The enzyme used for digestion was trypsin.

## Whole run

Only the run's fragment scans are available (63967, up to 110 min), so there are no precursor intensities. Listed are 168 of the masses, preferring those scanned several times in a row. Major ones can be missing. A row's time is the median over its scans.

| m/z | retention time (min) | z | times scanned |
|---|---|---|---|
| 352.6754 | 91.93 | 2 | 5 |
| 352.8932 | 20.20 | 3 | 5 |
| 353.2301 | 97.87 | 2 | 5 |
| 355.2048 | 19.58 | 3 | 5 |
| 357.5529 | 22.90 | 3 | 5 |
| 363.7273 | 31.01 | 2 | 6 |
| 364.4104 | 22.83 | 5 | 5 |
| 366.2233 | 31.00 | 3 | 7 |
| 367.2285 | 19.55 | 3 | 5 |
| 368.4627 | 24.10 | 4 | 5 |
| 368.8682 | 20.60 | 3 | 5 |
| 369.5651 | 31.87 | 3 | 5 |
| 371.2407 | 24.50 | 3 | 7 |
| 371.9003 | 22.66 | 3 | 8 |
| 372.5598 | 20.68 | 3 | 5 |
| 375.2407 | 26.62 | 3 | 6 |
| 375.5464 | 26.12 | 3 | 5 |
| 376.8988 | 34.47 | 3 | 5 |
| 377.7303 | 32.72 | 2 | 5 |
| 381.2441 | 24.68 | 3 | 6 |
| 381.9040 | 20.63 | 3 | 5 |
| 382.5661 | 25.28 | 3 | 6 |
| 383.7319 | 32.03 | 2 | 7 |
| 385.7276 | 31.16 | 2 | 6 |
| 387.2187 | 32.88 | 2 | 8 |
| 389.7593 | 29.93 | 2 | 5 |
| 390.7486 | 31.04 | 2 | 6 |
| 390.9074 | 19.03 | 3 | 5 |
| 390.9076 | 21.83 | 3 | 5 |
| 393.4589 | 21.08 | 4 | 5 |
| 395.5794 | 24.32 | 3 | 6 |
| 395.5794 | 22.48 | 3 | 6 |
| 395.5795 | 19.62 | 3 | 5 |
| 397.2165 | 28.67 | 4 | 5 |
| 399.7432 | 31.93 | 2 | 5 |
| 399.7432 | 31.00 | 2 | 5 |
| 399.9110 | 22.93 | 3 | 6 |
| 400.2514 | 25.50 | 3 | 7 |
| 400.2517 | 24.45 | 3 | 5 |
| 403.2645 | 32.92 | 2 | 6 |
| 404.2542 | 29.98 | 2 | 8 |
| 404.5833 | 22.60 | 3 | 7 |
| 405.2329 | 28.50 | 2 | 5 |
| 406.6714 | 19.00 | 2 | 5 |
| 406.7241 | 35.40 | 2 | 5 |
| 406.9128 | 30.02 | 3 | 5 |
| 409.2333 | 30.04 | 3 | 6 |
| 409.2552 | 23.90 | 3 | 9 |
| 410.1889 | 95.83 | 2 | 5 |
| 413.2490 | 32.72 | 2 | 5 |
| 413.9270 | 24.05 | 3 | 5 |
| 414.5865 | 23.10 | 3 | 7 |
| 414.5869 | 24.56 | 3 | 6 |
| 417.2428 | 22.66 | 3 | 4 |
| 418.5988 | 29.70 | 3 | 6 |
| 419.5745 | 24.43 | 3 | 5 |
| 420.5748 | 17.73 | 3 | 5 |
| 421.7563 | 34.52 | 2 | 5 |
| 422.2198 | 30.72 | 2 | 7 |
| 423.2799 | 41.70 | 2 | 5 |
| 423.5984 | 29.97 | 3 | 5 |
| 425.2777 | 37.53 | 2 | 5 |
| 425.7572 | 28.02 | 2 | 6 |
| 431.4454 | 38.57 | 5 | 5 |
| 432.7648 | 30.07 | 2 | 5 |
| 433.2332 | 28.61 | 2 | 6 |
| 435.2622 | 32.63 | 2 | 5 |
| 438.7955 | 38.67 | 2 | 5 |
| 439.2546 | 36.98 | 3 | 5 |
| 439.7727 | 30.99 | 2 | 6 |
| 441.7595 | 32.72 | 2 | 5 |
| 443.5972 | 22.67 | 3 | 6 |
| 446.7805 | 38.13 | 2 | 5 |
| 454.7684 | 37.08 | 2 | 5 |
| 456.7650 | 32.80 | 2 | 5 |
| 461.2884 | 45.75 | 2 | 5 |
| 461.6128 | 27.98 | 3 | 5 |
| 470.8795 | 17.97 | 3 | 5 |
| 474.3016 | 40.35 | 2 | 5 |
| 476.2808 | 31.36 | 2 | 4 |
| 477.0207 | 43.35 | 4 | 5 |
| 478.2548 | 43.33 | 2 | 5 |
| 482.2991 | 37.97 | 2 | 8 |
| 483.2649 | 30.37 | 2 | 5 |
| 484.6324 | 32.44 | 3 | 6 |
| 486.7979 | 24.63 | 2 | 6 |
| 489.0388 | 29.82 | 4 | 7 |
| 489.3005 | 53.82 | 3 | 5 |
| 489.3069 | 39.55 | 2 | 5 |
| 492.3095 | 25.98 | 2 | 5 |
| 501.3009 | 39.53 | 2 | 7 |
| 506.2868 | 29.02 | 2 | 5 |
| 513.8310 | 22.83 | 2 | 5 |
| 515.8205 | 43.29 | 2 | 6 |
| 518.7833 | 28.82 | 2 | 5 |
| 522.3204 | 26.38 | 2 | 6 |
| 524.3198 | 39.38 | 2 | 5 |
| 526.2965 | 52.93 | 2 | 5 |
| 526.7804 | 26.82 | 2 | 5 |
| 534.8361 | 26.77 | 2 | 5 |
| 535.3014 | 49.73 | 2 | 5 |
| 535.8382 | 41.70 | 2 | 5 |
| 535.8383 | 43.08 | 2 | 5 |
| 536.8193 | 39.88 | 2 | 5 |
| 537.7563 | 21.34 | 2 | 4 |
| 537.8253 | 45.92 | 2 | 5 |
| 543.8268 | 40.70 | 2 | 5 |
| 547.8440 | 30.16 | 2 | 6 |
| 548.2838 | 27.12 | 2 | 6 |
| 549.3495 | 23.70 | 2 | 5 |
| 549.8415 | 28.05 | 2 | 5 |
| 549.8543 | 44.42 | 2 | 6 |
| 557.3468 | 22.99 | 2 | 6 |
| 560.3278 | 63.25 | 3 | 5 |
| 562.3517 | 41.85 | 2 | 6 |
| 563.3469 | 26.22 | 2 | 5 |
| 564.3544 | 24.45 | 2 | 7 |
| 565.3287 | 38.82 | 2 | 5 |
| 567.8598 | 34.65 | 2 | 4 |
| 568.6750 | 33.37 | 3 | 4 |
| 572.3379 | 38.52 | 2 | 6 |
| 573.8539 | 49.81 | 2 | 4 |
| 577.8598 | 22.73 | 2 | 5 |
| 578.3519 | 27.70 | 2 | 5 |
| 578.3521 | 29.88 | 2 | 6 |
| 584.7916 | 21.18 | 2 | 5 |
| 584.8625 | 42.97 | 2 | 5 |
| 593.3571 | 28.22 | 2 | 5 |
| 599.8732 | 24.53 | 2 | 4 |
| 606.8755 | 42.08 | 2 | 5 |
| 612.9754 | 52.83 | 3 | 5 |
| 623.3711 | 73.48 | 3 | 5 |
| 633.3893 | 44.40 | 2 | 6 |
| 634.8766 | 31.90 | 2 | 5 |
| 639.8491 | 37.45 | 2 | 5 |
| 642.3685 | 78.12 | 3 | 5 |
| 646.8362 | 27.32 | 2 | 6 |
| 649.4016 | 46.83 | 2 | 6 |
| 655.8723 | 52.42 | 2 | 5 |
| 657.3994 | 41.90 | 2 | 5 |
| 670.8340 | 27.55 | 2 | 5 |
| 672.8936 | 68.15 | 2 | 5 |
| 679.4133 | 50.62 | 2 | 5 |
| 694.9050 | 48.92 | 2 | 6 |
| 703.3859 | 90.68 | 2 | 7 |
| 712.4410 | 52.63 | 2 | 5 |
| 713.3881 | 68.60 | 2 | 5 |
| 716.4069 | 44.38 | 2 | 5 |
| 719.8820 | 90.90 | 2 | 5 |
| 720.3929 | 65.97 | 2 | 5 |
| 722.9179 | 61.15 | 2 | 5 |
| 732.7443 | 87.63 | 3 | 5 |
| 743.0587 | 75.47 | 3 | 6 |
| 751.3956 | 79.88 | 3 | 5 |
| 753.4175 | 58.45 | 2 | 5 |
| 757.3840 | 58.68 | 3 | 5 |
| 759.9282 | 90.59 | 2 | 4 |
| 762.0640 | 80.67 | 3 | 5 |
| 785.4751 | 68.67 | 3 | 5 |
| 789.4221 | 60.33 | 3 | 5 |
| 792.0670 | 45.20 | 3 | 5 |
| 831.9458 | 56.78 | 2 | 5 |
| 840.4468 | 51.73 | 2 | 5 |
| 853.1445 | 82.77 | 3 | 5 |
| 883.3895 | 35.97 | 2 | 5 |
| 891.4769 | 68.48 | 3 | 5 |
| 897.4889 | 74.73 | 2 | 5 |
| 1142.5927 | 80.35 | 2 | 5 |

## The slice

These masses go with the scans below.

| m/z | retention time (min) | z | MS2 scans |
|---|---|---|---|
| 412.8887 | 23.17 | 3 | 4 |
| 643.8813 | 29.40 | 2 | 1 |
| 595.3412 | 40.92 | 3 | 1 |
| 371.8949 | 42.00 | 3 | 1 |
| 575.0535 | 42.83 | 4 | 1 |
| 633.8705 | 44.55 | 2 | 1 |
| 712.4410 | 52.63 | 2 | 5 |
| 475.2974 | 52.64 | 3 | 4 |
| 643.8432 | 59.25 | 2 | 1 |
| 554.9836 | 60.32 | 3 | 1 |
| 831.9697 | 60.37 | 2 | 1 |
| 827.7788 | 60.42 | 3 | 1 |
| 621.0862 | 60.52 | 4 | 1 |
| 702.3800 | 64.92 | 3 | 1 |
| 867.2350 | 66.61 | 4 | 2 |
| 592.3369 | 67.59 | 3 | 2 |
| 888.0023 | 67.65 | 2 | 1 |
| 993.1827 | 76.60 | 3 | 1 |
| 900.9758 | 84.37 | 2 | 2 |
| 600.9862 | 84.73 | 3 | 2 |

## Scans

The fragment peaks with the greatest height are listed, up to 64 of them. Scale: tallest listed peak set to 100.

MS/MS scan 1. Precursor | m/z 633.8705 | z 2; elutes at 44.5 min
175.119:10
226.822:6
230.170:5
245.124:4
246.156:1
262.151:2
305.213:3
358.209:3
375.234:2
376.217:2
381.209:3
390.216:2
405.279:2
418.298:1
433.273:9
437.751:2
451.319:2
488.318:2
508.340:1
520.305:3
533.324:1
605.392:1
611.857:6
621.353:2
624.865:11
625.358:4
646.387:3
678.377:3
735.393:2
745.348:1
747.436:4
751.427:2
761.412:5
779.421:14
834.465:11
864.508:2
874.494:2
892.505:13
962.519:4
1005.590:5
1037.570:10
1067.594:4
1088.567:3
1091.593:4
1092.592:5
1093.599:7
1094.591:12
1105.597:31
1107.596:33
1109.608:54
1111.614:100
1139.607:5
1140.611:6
Peak annotations:
- y1, 175.119
- y2, 262.151
- y3, 375.234
- y4, 488.318
- y6, 646.387
- y7, 747.436
- y8, 834.465
- b1, 433.273
- b2, 520.305
- b3, 621.353
- b4, 678.377
- b5, 779.421
- b6, 892.505
- b7, 1005.590
- y2-NH3, 245.124
- y3-NH3, 358.209
- b5-H2O, 761.412
- b6-H2O, 874.494
- a1, 405.279
- a5, 751.427
- a6, 864.508
- p-H2O^2, 624.865
- p-NH3^2, 625.358
- intact tag, 305.213
ID: (tmtpro)-QSTGTLLSR
Assignment confidence: confident, 99%
Runners-up: none

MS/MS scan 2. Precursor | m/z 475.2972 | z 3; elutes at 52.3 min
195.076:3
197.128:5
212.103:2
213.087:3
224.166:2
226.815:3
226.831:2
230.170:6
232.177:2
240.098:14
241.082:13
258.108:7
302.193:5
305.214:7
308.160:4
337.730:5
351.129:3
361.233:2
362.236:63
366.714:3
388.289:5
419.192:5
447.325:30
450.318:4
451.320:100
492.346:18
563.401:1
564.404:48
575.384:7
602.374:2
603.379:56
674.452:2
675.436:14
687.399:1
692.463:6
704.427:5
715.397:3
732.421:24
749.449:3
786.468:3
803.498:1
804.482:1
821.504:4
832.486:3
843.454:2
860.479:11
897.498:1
Peak annotations:
- y1, 451.320
- y2, 564.404
- y3, 692.463
- y4, 821.504
- b1, 362.236
- b3, 603.379
- b4, 732.421
- b5, 860.479
- y3-H2O, 674.452
- y3-NH3, 675.436
- y4-H2O, 803.498
- y4-NH3, 804.482
- b4-NH3, 715.397
- b5-NH3, 843.454
- a2, 447.325
- a3, 575.384
- a4, 704.427
- a5, 832.486
- int. QE-H2O, 240.098
- int. QE, 258.108
- intact tag, 305.214
ID: (tmtpro)-GIQEQLK(tmtpro)
Assignment confidence: confident, 99%
Runners-up: none

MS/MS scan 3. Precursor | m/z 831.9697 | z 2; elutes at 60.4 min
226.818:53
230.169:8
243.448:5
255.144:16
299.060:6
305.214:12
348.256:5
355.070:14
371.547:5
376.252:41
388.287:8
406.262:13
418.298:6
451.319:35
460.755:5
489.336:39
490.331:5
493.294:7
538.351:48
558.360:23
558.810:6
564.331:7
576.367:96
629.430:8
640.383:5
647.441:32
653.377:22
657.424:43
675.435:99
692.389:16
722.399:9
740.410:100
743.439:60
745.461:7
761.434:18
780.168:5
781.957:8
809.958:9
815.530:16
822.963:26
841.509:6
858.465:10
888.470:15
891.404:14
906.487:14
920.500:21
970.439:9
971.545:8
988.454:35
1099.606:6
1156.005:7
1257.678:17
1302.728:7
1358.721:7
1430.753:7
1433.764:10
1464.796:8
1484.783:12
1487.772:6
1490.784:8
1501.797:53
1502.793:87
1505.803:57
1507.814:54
Peak annotations:
- y7, 743.439
- y8, 858.465
- y9, 971.545
- y10, 1099.606
- y12, 1257.678
- b1, 406.262
- b2, 493.294
- b3, 564.331
- b4, 692.389
- b6, 920.500
- y2-NH3, 255.144
- b10-H2O, 1302.728
- p-H2O^2, 822.963
- intact tag, 305.214
ID: (tmtpro)-TSAQLDLTVSAPR
Assignment confidence: confident, 99%
Runners-up: none

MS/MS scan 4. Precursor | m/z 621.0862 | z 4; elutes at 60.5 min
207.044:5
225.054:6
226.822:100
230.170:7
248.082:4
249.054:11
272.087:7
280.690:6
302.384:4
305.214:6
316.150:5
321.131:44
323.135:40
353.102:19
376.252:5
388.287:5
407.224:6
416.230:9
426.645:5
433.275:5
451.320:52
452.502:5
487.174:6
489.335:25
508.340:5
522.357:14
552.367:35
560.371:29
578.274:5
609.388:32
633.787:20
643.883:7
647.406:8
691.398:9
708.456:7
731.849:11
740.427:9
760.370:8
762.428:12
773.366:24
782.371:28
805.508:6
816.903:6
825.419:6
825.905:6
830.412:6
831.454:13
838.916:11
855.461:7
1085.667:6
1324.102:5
Peak annotations:
- y1, 451.320
- y2, 522.357
- y3, 609.388
- y4, 708.456
- y5, 805.508
- b8^2, 633.787
- b10^2, 731.849
- b11^2, 782.371
- b12^2, 838.916
- b11-H2O^2, 773.366
- intact tag, 305.214
ID: (tmtpro)-MDSDDRNQPVTLPVSAK(tmtpro)
Assignment confidence: confident, 99%
Runners-up: none

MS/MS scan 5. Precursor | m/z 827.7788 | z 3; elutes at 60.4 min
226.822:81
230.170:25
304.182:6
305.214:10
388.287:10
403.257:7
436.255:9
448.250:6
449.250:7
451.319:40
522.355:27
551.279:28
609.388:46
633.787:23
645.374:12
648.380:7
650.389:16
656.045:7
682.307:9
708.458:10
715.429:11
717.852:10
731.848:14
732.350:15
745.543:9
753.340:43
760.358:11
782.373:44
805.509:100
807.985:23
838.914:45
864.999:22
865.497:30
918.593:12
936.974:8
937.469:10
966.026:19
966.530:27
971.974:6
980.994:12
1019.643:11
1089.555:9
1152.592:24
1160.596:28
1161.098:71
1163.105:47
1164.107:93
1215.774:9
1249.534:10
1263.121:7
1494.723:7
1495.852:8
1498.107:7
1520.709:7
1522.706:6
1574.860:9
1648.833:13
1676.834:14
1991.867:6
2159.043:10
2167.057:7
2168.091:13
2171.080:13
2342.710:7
Same neutral mass as scan 4, in a different charge state and at about the same time. The peaks in common include that scan's b10^2, b11^2, b12^2, y1, y2, y3, y4 and y5.
Peak annotations:
- y1, 451.319
- y2, 522.355
- y3, 609.388
- y4, 708.458
- y5, 805.509
- y5^2, 403.257
- y6, 918.593
- y7, 1019.643
- y13^2, 864.999
- y15^2, 966.026
- b1, 436.255
- b2, 551.279
- b4, 753.340
- b8^2, 633.787
- b9^2, 682.307
- b10^2, 731.848
- b11^2, 782.373
- b12, 1676.834
- b12^2, 838.914
- b14^2, 936.974
- b8-NH3, 1249.534
- b15-NH3^2, 971.974
- a12, 1648.833
- intact tag, 305.214
- b10^2 isotope, 732.350
- y13^2 isotope, 865.497
- b14^2 isotope, 937.469
- y15^2 isotope, 966.530
ID: (tmtpro)-MDSDDRNQPVTLPVSAK(tmtpro)
Assignment confidence: confident, 99%
Runners-up: none

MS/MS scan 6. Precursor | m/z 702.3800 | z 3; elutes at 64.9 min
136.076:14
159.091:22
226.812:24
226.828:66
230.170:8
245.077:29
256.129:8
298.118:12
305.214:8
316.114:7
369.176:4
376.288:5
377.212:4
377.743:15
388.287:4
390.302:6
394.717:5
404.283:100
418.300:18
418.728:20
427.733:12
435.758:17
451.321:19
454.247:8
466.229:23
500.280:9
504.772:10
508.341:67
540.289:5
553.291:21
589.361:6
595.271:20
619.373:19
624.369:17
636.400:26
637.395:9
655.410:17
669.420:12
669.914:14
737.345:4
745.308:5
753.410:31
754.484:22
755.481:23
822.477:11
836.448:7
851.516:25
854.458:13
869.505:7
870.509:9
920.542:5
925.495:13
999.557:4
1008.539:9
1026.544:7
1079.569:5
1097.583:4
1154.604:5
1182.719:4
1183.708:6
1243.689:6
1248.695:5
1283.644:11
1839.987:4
Peak annotations:
- y1, 451.321
- y2, 508.341
- y3, 636.400
- y4, 822.477
- y6, 1008.539
- y6^2, 504.772
- y7, 1079.569
- y7^2, 540.289
- b3, 624.369
- b4, 753.410
- b5, 854.458
- b6, 925.495
- b7, 1026.544
- b8, 1097.583
- b9, 1154.604
- b10, 1283.644
- y3-NH3, 619.373
- b5-H2O, 836.448
- imm W, 159.091
- intact tag, 305.214
ID: (tmtpro)-TFAETATAGEWQGK(tmtpro)
Assignment confidence: confident, 99%
Runners-up: none

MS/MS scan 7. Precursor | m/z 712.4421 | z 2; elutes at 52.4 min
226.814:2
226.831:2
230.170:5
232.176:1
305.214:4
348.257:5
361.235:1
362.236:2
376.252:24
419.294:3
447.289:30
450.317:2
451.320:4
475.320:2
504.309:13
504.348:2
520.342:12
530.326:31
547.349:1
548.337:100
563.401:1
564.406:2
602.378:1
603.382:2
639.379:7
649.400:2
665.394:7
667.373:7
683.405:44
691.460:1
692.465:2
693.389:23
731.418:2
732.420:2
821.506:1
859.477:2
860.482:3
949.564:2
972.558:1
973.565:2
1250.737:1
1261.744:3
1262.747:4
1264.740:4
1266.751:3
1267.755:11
The same neutral mass as scan 2, at another charge and at about the same time. Recurring here: scan 2's b1, b3, b4, b5, y1, y2, y3 and y4.
Peak annotations:
- y1, 451.320
- y2, 564.406
- y3, 692.465
- y4, 821.506
- y5, 949.564
- b1, 362.236
- b2, 475.320
- b3, 603.382
- b4, 732.420
- b5, 860.482
- b6, 973.565
- intact tag, 305.214
ID: (tmtpro)-GIQEQLK(tmtpro)
Assignment confidence: probable, 90%
Runners-up: none

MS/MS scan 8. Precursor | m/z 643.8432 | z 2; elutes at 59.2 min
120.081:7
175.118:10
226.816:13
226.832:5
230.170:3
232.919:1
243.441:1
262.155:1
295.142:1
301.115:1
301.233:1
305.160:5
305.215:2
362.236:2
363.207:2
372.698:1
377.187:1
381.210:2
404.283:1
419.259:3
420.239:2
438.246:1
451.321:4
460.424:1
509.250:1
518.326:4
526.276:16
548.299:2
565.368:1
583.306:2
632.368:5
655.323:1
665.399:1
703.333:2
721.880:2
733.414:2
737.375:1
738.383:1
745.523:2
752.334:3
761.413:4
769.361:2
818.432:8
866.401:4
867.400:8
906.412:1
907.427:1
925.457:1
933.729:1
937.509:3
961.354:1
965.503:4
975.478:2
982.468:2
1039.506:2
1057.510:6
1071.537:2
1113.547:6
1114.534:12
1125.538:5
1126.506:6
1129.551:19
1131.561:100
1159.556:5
Peak annotations:
- y1, 175.118
- y4, 526.276
- y5, 655.323
- y6, 769.361
- y8, 925.457
- b1, 362.236
- b2, 419.259
- b3, 518.326
- b4, 632.368
- b5, 761.413
- b6, 818.432
- b7, 965.503
- y2-NH3, 305.160
- y4-NH3, 509.250
- y6-NH3, 752.334
- a5, 733.414
- a7, 937.509
- int. NEG, 301.115
- imm F, 120.081
- intact tag, 305.215
ID: (tmtpro)-GGVNEGFFR
Assignment confidence: confident, 99%
Runners-up: none

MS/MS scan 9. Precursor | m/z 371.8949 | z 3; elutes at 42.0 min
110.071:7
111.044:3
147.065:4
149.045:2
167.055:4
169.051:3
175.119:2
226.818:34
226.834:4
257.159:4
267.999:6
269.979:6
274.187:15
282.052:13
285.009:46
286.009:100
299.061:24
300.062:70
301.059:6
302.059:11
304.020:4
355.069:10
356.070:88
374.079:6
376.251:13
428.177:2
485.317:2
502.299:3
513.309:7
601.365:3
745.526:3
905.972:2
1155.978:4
Peak annotations:
- y1, 175.119
- y2, 274.187
- y4, 502.299
- y5, 601.365
- b1, 376.251
- b2, 513.309
- b2^2, 257.159
- a2, 485.317
- imm H, 110.071
ID: (tmtpro)-AHVLDVR
Assignment confidence: likely, 70%
Runners-up: none

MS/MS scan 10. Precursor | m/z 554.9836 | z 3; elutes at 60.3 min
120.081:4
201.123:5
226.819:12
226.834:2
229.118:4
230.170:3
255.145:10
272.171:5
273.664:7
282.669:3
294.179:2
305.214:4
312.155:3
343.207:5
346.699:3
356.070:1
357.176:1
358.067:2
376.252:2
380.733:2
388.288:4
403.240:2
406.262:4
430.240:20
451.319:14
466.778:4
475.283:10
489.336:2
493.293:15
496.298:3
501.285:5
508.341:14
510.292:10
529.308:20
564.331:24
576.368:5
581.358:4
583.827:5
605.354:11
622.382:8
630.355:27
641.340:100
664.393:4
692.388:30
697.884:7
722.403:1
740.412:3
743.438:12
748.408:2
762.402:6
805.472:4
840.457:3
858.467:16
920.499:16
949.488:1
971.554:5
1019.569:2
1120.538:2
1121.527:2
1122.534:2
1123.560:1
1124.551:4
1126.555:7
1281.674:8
Same neutral mass as scan 3, at another charge and at about the same time. Shared peaks include scan 3's b1, b2, b3, b4, b6, y7, y8 and y9.
Peak annotations:
- y2, 272.171
- y3, 343.207
- y4, 430.240
- y5, 529.308
- y6, 630.355
- y7, 743.438
- y8, 858.467
- y9, 971.554
- b1, 406.262
- b2, 493.293
- b3, 564.331
- b4, 692.388
- b5, 805.472
- b6, 920.499
- y2-NH3, 255.145
- y8-H2O, 840.457
- b2-H2O, 475.283
- a4, 664.393
- int. TV, 201.123
- int. LD, 229.118
- int. QLD, 357.176
- intact tag, 305.214
ID: (tmtpro)-TSAQLDLTVSAPR
Assignment confidence: confident, 99%
Runners-up: none

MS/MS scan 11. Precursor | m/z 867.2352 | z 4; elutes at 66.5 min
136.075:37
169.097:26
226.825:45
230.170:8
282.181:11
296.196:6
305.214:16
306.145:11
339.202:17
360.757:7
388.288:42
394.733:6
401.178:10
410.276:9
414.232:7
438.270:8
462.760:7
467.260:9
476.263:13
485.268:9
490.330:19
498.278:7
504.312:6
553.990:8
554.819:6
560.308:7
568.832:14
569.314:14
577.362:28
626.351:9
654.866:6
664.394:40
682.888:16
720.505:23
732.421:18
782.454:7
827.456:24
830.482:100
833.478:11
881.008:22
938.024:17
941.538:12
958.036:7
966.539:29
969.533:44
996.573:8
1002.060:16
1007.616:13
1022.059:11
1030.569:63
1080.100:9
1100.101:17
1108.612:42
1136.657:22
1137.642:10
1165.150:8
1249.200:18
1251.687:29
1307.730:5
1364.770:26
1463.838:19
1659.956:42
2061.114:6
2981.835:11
Peak annotations:
- y3, 720.505
- y3^2, 360.757
- y6, 1007.616
- y6^2, 504.312
- y7, 1136.657
- y7^2, 568.832
- y8, 1251.687
- y8^2, 626.351
- y9, 1364.770
- y9^2, 682.888
- y12, 1659.956
- y12^2, 830.482
- y12^3, 553.990
- y13^2, 881.008
- y14^2, 938.024
- y15^2, 966.539
- y17^2, 1030.569
- y18^2, 1080.100
- y19^2, 1108.612
- y20^2, 1165.150
- y22^2, 1249.200
- b3, 306.145
- b7, 969.533
- b7^2, 485.268
- b9^2, 569.314
- b11, 1307.730
- y15-NH3^2, 958.036
- y17-NH3^2, 1022.059
- y19-NH3^2, 1100.101
- b7-H2O^2, 476.263
- b9-H2O^2, 560.308
- a7, 941.538
- int. PA, 169.097
- int. PAI, 282.181
- int. PVV, 296.196
- int. PAIG, 339.202
- int. PAIGV, 438.270
- int. GK(tmtpro), 490.330
- int. SGK(tmtpro), 577.362
- int. SSGK(tmtpro), 664.394
- imm Y, 136.075
- intact tag, 305.214
ID: AAYSSGK(tmtpro)PAIGVGAGNTPVVIDETADIK(tmtpro)R
Assignment confidence: confident, 99%
Runners-up: none

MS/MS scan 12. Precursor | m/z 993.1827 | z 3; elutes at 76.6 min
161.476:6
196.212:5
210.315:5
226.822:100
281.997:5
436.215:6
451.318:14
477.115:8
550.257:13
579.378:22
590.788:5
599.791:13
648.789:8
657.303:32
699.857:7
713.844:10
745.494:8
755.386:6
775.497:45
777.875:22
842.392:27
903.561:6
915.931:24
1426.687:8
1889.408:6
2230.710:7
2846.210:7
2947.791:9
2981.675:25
Peak annotations:
- y1, 451.318
- y3, 579.378
- y5, 775.497
- y6, 903.561
- b6^2, 436.215
- b8^2, 550.257
- b9^2, 599.791
- b10^2, 657.303
- b11, 1426.687
- b11^2, 713.844
- b12^2, 777.875
- b13^2, 842.392
- b14^2, 915.931
- b9-H2O^2, 590.788
- b10-NH3^2, 648.789
ID: (tmtpro)-GGEHADNNVDIQEFMIQPVGAK(tmtpro)
Assignment confidence: confident, 99%
Runners-up: none

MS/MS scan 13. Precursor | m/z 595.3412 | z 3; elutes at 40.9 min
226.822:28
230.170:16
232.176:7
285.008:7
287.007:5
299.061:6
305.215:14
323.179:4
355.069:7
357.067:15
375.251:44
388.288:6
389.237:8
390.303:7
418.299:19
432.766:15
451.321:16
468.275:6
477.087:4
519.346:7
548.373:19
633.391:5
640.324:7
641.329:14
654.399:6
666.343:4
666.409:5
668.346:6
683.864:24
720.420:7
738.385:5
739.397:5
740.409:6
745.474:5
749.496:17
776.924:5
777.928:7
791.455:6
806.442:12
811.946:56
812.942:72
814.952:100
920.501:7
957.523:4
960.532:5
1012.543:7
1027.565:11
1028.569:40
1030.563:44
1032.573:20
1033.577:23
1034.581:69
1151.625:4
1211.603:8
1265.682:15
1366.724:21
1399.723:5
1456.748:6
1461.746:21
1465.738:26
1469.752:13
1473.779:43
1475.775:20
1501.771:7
Peak annotations:
- y4, 749.496
- y4^2, 375.251
- y5^2, 432.766
- y8, 1151.625
- y10, 1265.682
- y11, 1366.724
- y11^2, 683.864
- b1, 418.299
- b2, 519.346
- b4, 633.391
- b5, 720.420
- b6, 791.455
- b7, 920.501
- a1, 390.303
- a3, 548.373
- intact tag, 305.215
ID: (tmtpro)-LTGGSAEDAAK(tmtpro)R
Assignment confidence: confident, 99%
Runners-up: none

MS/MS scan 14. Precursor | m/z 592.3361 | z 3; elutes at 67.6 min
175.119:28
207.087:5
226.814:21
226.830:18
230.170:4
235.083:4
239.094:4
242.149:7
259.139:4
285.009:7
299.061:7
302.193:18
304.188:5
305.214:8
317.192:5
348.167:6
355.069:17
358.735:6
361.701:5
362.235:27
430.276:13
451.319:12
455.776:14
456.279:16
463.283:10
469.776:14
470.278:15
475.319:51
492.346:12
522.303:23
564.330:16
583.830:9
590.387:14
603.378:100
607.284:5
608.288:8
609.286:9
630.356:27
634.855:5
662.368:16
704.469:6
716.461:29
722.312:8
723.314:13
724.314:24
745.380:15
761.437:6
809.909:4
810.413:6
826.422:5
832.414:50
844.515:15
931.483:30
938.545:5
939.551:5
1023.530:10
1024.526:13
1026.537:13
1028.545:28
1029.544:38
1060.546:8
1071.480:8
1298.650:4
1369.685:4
Peak annotations:
- y1, 175.119
- y3, 317.192
- y4, 430.276
- y6, 630.356
- y7, 745.380
- y8, 832.414
- y9, 931.483
- b1, 362.235
- b2, 475.319
- b3, 603.378
- b4, 716.461
- b5, 844.515
- int. IQ, 242.149
- intact tag, 305.214
ID: (tmtpro)-GIQLQVSDAELAAR
Assignment confidence: confident, 99%
Runners-up: none

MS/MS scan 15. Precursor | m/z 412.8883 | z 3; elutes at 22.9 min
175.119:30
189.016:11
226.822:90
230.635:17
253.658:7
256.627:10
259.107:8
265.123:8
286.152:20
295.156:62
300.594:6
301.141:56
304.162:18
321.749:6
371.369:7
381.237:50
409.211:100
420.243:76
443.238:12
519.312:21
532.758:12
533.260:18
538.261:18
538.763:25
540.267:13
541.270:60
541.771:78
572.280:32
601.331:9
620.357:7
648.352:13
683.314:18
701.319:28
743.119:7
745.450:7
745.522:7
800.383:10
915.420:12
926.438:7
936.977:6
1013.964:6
Peak annotations:
- y1, 175.119
- y2, 304.162
- y3^2, 230.635
- y4^2, 295.156
- y6^2, 409.211
- b1, 420.243
- b2, 519.312
- b3, 648.352
- y2-H2O, 286.152
- y3-NH3, 443.238
- y4-NH3, 572.280
- y5-NH3, 701.319
- y6-NH3, 800.383
- a3, 620.357
ID: (tmtpro)-DVEERER
Assignment confidence: confident, 99%
Runners-up: none

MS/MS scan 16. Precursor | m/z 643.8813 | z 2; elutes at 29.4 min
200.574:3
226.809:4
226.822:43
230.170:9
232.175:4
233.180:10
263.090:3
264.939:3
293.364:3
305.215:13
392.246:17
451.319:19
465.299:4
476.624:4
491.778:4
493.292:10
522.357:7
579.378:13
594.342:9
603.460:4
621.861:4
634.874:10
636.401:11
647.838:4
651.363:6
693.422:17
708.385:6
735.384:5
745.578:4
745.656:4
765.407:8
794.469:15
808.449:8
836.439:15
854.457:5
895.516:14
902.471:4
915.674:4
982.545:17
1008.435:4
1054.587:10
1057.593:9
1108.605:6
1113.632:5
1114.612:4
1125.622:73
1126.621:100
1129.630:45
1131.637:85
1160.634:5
Peak annotations:
- y1, 451.319
- y2, 522.357
- y3, 579.378
- y4, 636.401
- y5, 693.422
- y6, 794.469
- y7, 895.516
- b1, 392.246
- b2, 493.292
- b3, 594.342
- b4, 651.363
- b5, 708.385
- b6, 765.407
- b7, 836.439
- a2, 465.299
- a7, 808.449
- p-H2O^2, 634.874
- intact tag, 305.215
ID: (tmtpro)-STTGGGAK(tmtpro)
Assignment confidence: confident, 99%
Runners-up: none

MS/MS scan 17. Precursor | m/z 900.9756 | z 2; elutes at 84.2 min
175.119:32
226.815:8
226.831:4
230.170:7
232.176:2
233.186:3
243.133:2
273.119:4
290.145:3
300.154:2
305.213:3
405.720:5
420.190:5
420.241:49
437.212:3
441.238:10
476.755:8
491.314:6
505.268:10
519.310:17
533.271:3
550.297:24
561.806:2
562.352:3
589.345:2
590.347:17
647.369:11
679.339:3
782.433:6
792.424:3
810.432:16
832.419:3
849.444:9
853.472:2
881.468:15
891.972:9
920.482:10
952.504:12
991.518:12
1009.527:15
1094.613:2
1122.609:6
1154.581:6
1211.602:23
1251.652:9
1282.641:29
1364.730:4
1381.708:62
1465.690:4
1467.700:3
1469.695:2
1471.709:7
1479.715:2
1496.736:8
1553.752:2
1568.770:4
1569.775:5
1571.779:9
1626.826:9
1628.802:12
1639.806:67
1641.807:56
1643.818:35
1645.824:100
Peak annotations:
- y1, 175.119
- y2, 290.145
- y3, 437.212
- y4, 550.297
- y5, 679.339
- y6, 792.424
- y7, 849.444
- y8, 920.482
- y9, 991.518
- y10, 1154.581
- y11, 1211.602
- y12, 1282.641
- y13, 1381.708
- b1, 420.241
- b2, 519.310
- b3, 590.347
- b4, 647.369
- b5, 810.432
- b6, 881.468
- b7, 952.504
- b8, 1009.527
- b9, 1122.609
- b10, 1251.652
- b11, 1364.730
- b13, 1626.826
- y2-NH3, 273.119
- y3-NH3, 420.190
- y4-NH3, 533.271
- y7-NH3, 832.419
- a2, 491.314
- a3, 562.352
- a5, 782.433
- a6, 853.472
- a9, 1094.613
- p-H2O^2, 891.972
- int. LE, 243.133
- int. GLE, 300.154
- intact tag, 305.213
ID: (tmtpro)-DVAGYAAGLELFDR
Assignment confidence: confident, 99%
Runners-up: none

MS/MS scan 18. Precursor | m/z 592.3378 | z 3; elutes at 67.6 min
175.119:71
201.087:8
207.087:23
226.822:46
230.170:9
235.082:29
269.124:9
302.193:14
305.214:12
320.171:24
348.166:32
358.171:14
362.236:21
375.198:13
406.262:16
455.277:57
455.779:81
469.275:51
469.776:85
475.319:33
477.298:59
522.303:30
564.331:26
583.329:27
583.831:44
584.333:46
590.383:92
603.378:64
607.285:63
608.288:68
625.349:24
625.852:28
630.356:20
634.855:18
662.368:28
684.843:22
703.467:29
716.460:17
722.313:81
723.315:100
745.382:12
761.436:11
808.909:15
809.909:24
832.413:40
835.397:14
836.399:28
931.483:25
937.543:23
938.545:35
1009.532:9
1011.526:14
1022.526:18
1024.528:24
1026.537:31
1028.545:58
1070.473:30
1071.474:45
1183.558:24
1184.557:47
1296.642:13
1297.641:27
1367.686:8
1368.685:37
Same precursor as scan 14 and at about the same time. Shared peaks include scan 14's b2, b3, b4, y1, y6, y7, y8 and y9.
Peak annotations:
- y1, 175.119
- y6, 630.356
- y7, 745.382
- y8, 832.413
- y9, 931.483
- b1, 362.236
- b2, 475.319
- b3, 603.378
- b4, 716.460
- intact tag, 305.214
ID: (tmtpro)-GIQLQVSDAELAAR
Assignment confidence: probable, 90%
Runners-up: none

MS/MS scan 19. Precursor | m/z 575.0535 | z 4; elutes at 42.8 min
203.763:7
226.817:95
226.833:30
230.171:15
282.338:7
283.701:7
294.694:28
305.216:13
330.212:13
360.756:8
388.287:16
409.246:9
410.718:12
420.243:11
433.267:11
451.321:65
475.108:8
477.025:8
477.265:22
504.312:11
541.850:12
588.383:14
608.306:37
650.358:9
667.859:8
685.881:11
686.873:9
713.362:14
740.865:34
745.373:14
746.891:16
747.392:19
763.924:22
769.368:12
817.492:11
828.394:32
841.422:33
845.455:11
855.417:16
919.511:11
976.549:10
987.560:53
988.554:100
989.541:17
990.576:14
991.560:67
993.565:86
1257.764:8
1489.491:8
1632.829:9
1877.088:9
Peak annotations:
- y1, 451.321
- y2, 588.383
- y2^2, 294.694
- y3^2, 330.212
- y5, 817.492
- y5^2, 409.246
- y9^2, 650.358
- y10^2, 685.881
- y12^2, 763.924
- y13^2, 845.455
- b1, 420.243
- b2, 477.265
- b3, 608.306
- b5, 828.394
- b11^2, 740.865
- b12^2, 769.368
- b14^2, 855.417
- intact tag, 305.216
ID: (tmtpro)-DGMYGVANRPN(deam)GTAHK(tmtpro)
Assignment confidence: likely, 75%
Runners-up: (tmtpro)-DGMYGVAN(deam)RPNGTAHK(tmtpro) - unlikely, 25%
The site of the modification is ambiguous.

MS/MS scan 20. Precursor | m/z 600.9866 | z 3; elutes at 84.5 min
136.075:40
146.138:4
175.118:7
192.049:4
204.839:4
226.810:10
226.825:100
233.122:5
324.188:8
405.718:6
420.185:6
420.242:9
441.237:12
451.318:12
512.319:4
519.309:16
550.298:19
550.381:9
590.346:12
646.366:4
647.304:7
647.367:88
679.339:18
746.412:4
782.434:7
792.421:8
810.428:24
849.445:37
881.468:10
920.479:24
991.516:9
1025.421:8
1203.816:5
The same neutral mass as scan 17, at another charge and at about the same time. The peaks in common include scan 17's b6, y1, y4, y5, y6, y7, y8 and y9.
Peak annotations:
- y1, 175.118
- y4, 550.298
- y5, 679.339
- y6, 792.421
- y7, 849.445
- y8, 920.479
- y9, 991.516
- b1, 420.242
- b2, 519.309
- b3, 590.346
- b4, 647.367
- b5, 810.428
- b6, 881.468
- y3-NH3, 420.185
- a5, 782.434
- imm Y, 136.075
ID: (tmtpro)-DVAGYAAGLELFDR
Assignment confidence: confident, 99%
Runners-up: none

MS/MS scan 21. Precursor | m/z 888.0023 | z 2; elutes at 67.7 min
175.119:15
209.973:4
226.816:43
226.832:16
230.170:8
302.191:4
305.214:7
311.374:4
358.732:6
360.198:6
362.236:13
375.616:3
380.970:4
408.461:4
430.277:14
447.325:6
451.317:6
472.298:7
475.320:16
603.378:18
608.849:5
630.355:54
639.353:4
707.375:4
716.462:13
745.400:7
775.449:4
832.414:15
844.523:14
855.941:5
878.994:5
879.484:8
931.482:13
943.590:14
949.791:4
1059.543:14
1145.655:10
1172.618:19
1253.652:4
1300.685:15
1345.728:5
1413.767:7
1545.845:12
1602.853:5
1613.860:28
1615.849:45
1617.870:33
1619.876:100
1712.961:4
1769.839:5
Same neutral mass as scan 18, at another charge and at about the same time. Recurring here: that scan's b1, b2, b3, b4, y1, y6, y8 and y9.
Peak annotations:
- y1, 175.119
- y4, 430.277
- y6, 630.355
- y8, 832.414
- y9, 931.482
- y10, 1059.543
- y11, 1172.618
- y12, 1300.685
- y13, 1413.767
- b1, 362.236
- b2, 475.320
- b3, 603.378
- b4, 716.462
- b5, 844.523
- b6, 943.590
- b8, 1145.655
- b10, 1345.728
- a2, 447.325
- p-H2O^2, 878.994
- p-NH3^2, 879.484
- intact tag, 305.214
ID: (tmtpro)-GIQLQVSDAELAAR
Assignment confidence: confident, 99%
Runners-up: none

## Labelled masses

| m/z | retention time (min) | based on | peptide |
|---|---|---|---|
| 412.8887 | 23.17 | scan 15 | (tmtpro)-DVEERER |
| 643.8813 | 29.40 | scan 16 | (tmtpro)-STTGGGAK(tmtpro) |
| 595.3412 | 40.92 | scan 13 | (tmtpro)-LTGGSAEDAAK(tmtpro)R |
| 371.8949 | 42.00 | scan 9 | (tmtpro)-AHVLDVR (uncertain) |
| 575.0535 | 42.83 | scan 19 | (tmtpro)-DGMYGVANRPN(deam)GTAHK(tmtpro) (site uncertain) |
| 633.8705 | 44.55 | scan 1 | (tmtpro)-QSTGTLLSR |
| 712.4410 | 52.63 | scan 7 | (tmtpro)-GIQEQLK(tmtpro) |
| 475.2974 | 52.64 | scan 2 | (tmtpro)-GIQEQLK(tmtpro) |
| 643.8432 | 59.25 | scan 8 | (tmtpro)-GGVNEGFFR |
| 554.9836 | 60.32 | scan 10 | (tmtpro)-TSAQLDLTVSAPR |
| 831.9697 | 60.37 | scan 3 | (tmtpro)-TSAQLDLTVSAPR |
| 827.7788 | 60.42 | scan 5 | (tmtpro)-MDSDDRNQPVTLPVSAK(tmtpro) |
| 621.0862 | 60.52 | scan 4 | (tmtpro)-MDSDDRNQPVTLPVSAK(tmtpro) |
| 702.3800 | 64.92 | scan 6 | (tmtpro)-TFAETATAGEWQGK(tmtpro) |
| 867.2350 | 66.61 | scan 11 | AAYSSGK(tmtpro)PAIGVGAGNTPVVIDETADIK(tmtpro)R |
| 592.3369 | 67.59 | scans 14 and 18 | (tmtpro)-GIQLQVSDAELAAR |
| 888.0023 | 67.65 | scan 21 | (tmtpro)-GIQLQVSDAELAAR |
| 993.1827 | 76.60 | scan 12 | (tmtpro)-GGEHADNNVDIQEFMIQPVGAK(tmtpro) |
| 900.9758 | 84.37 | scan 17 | (tmtpro)-DVAGYAAGLELFDR |
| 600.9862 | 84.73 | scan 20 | (tmtpro)-DVAGYAAGLELFDR |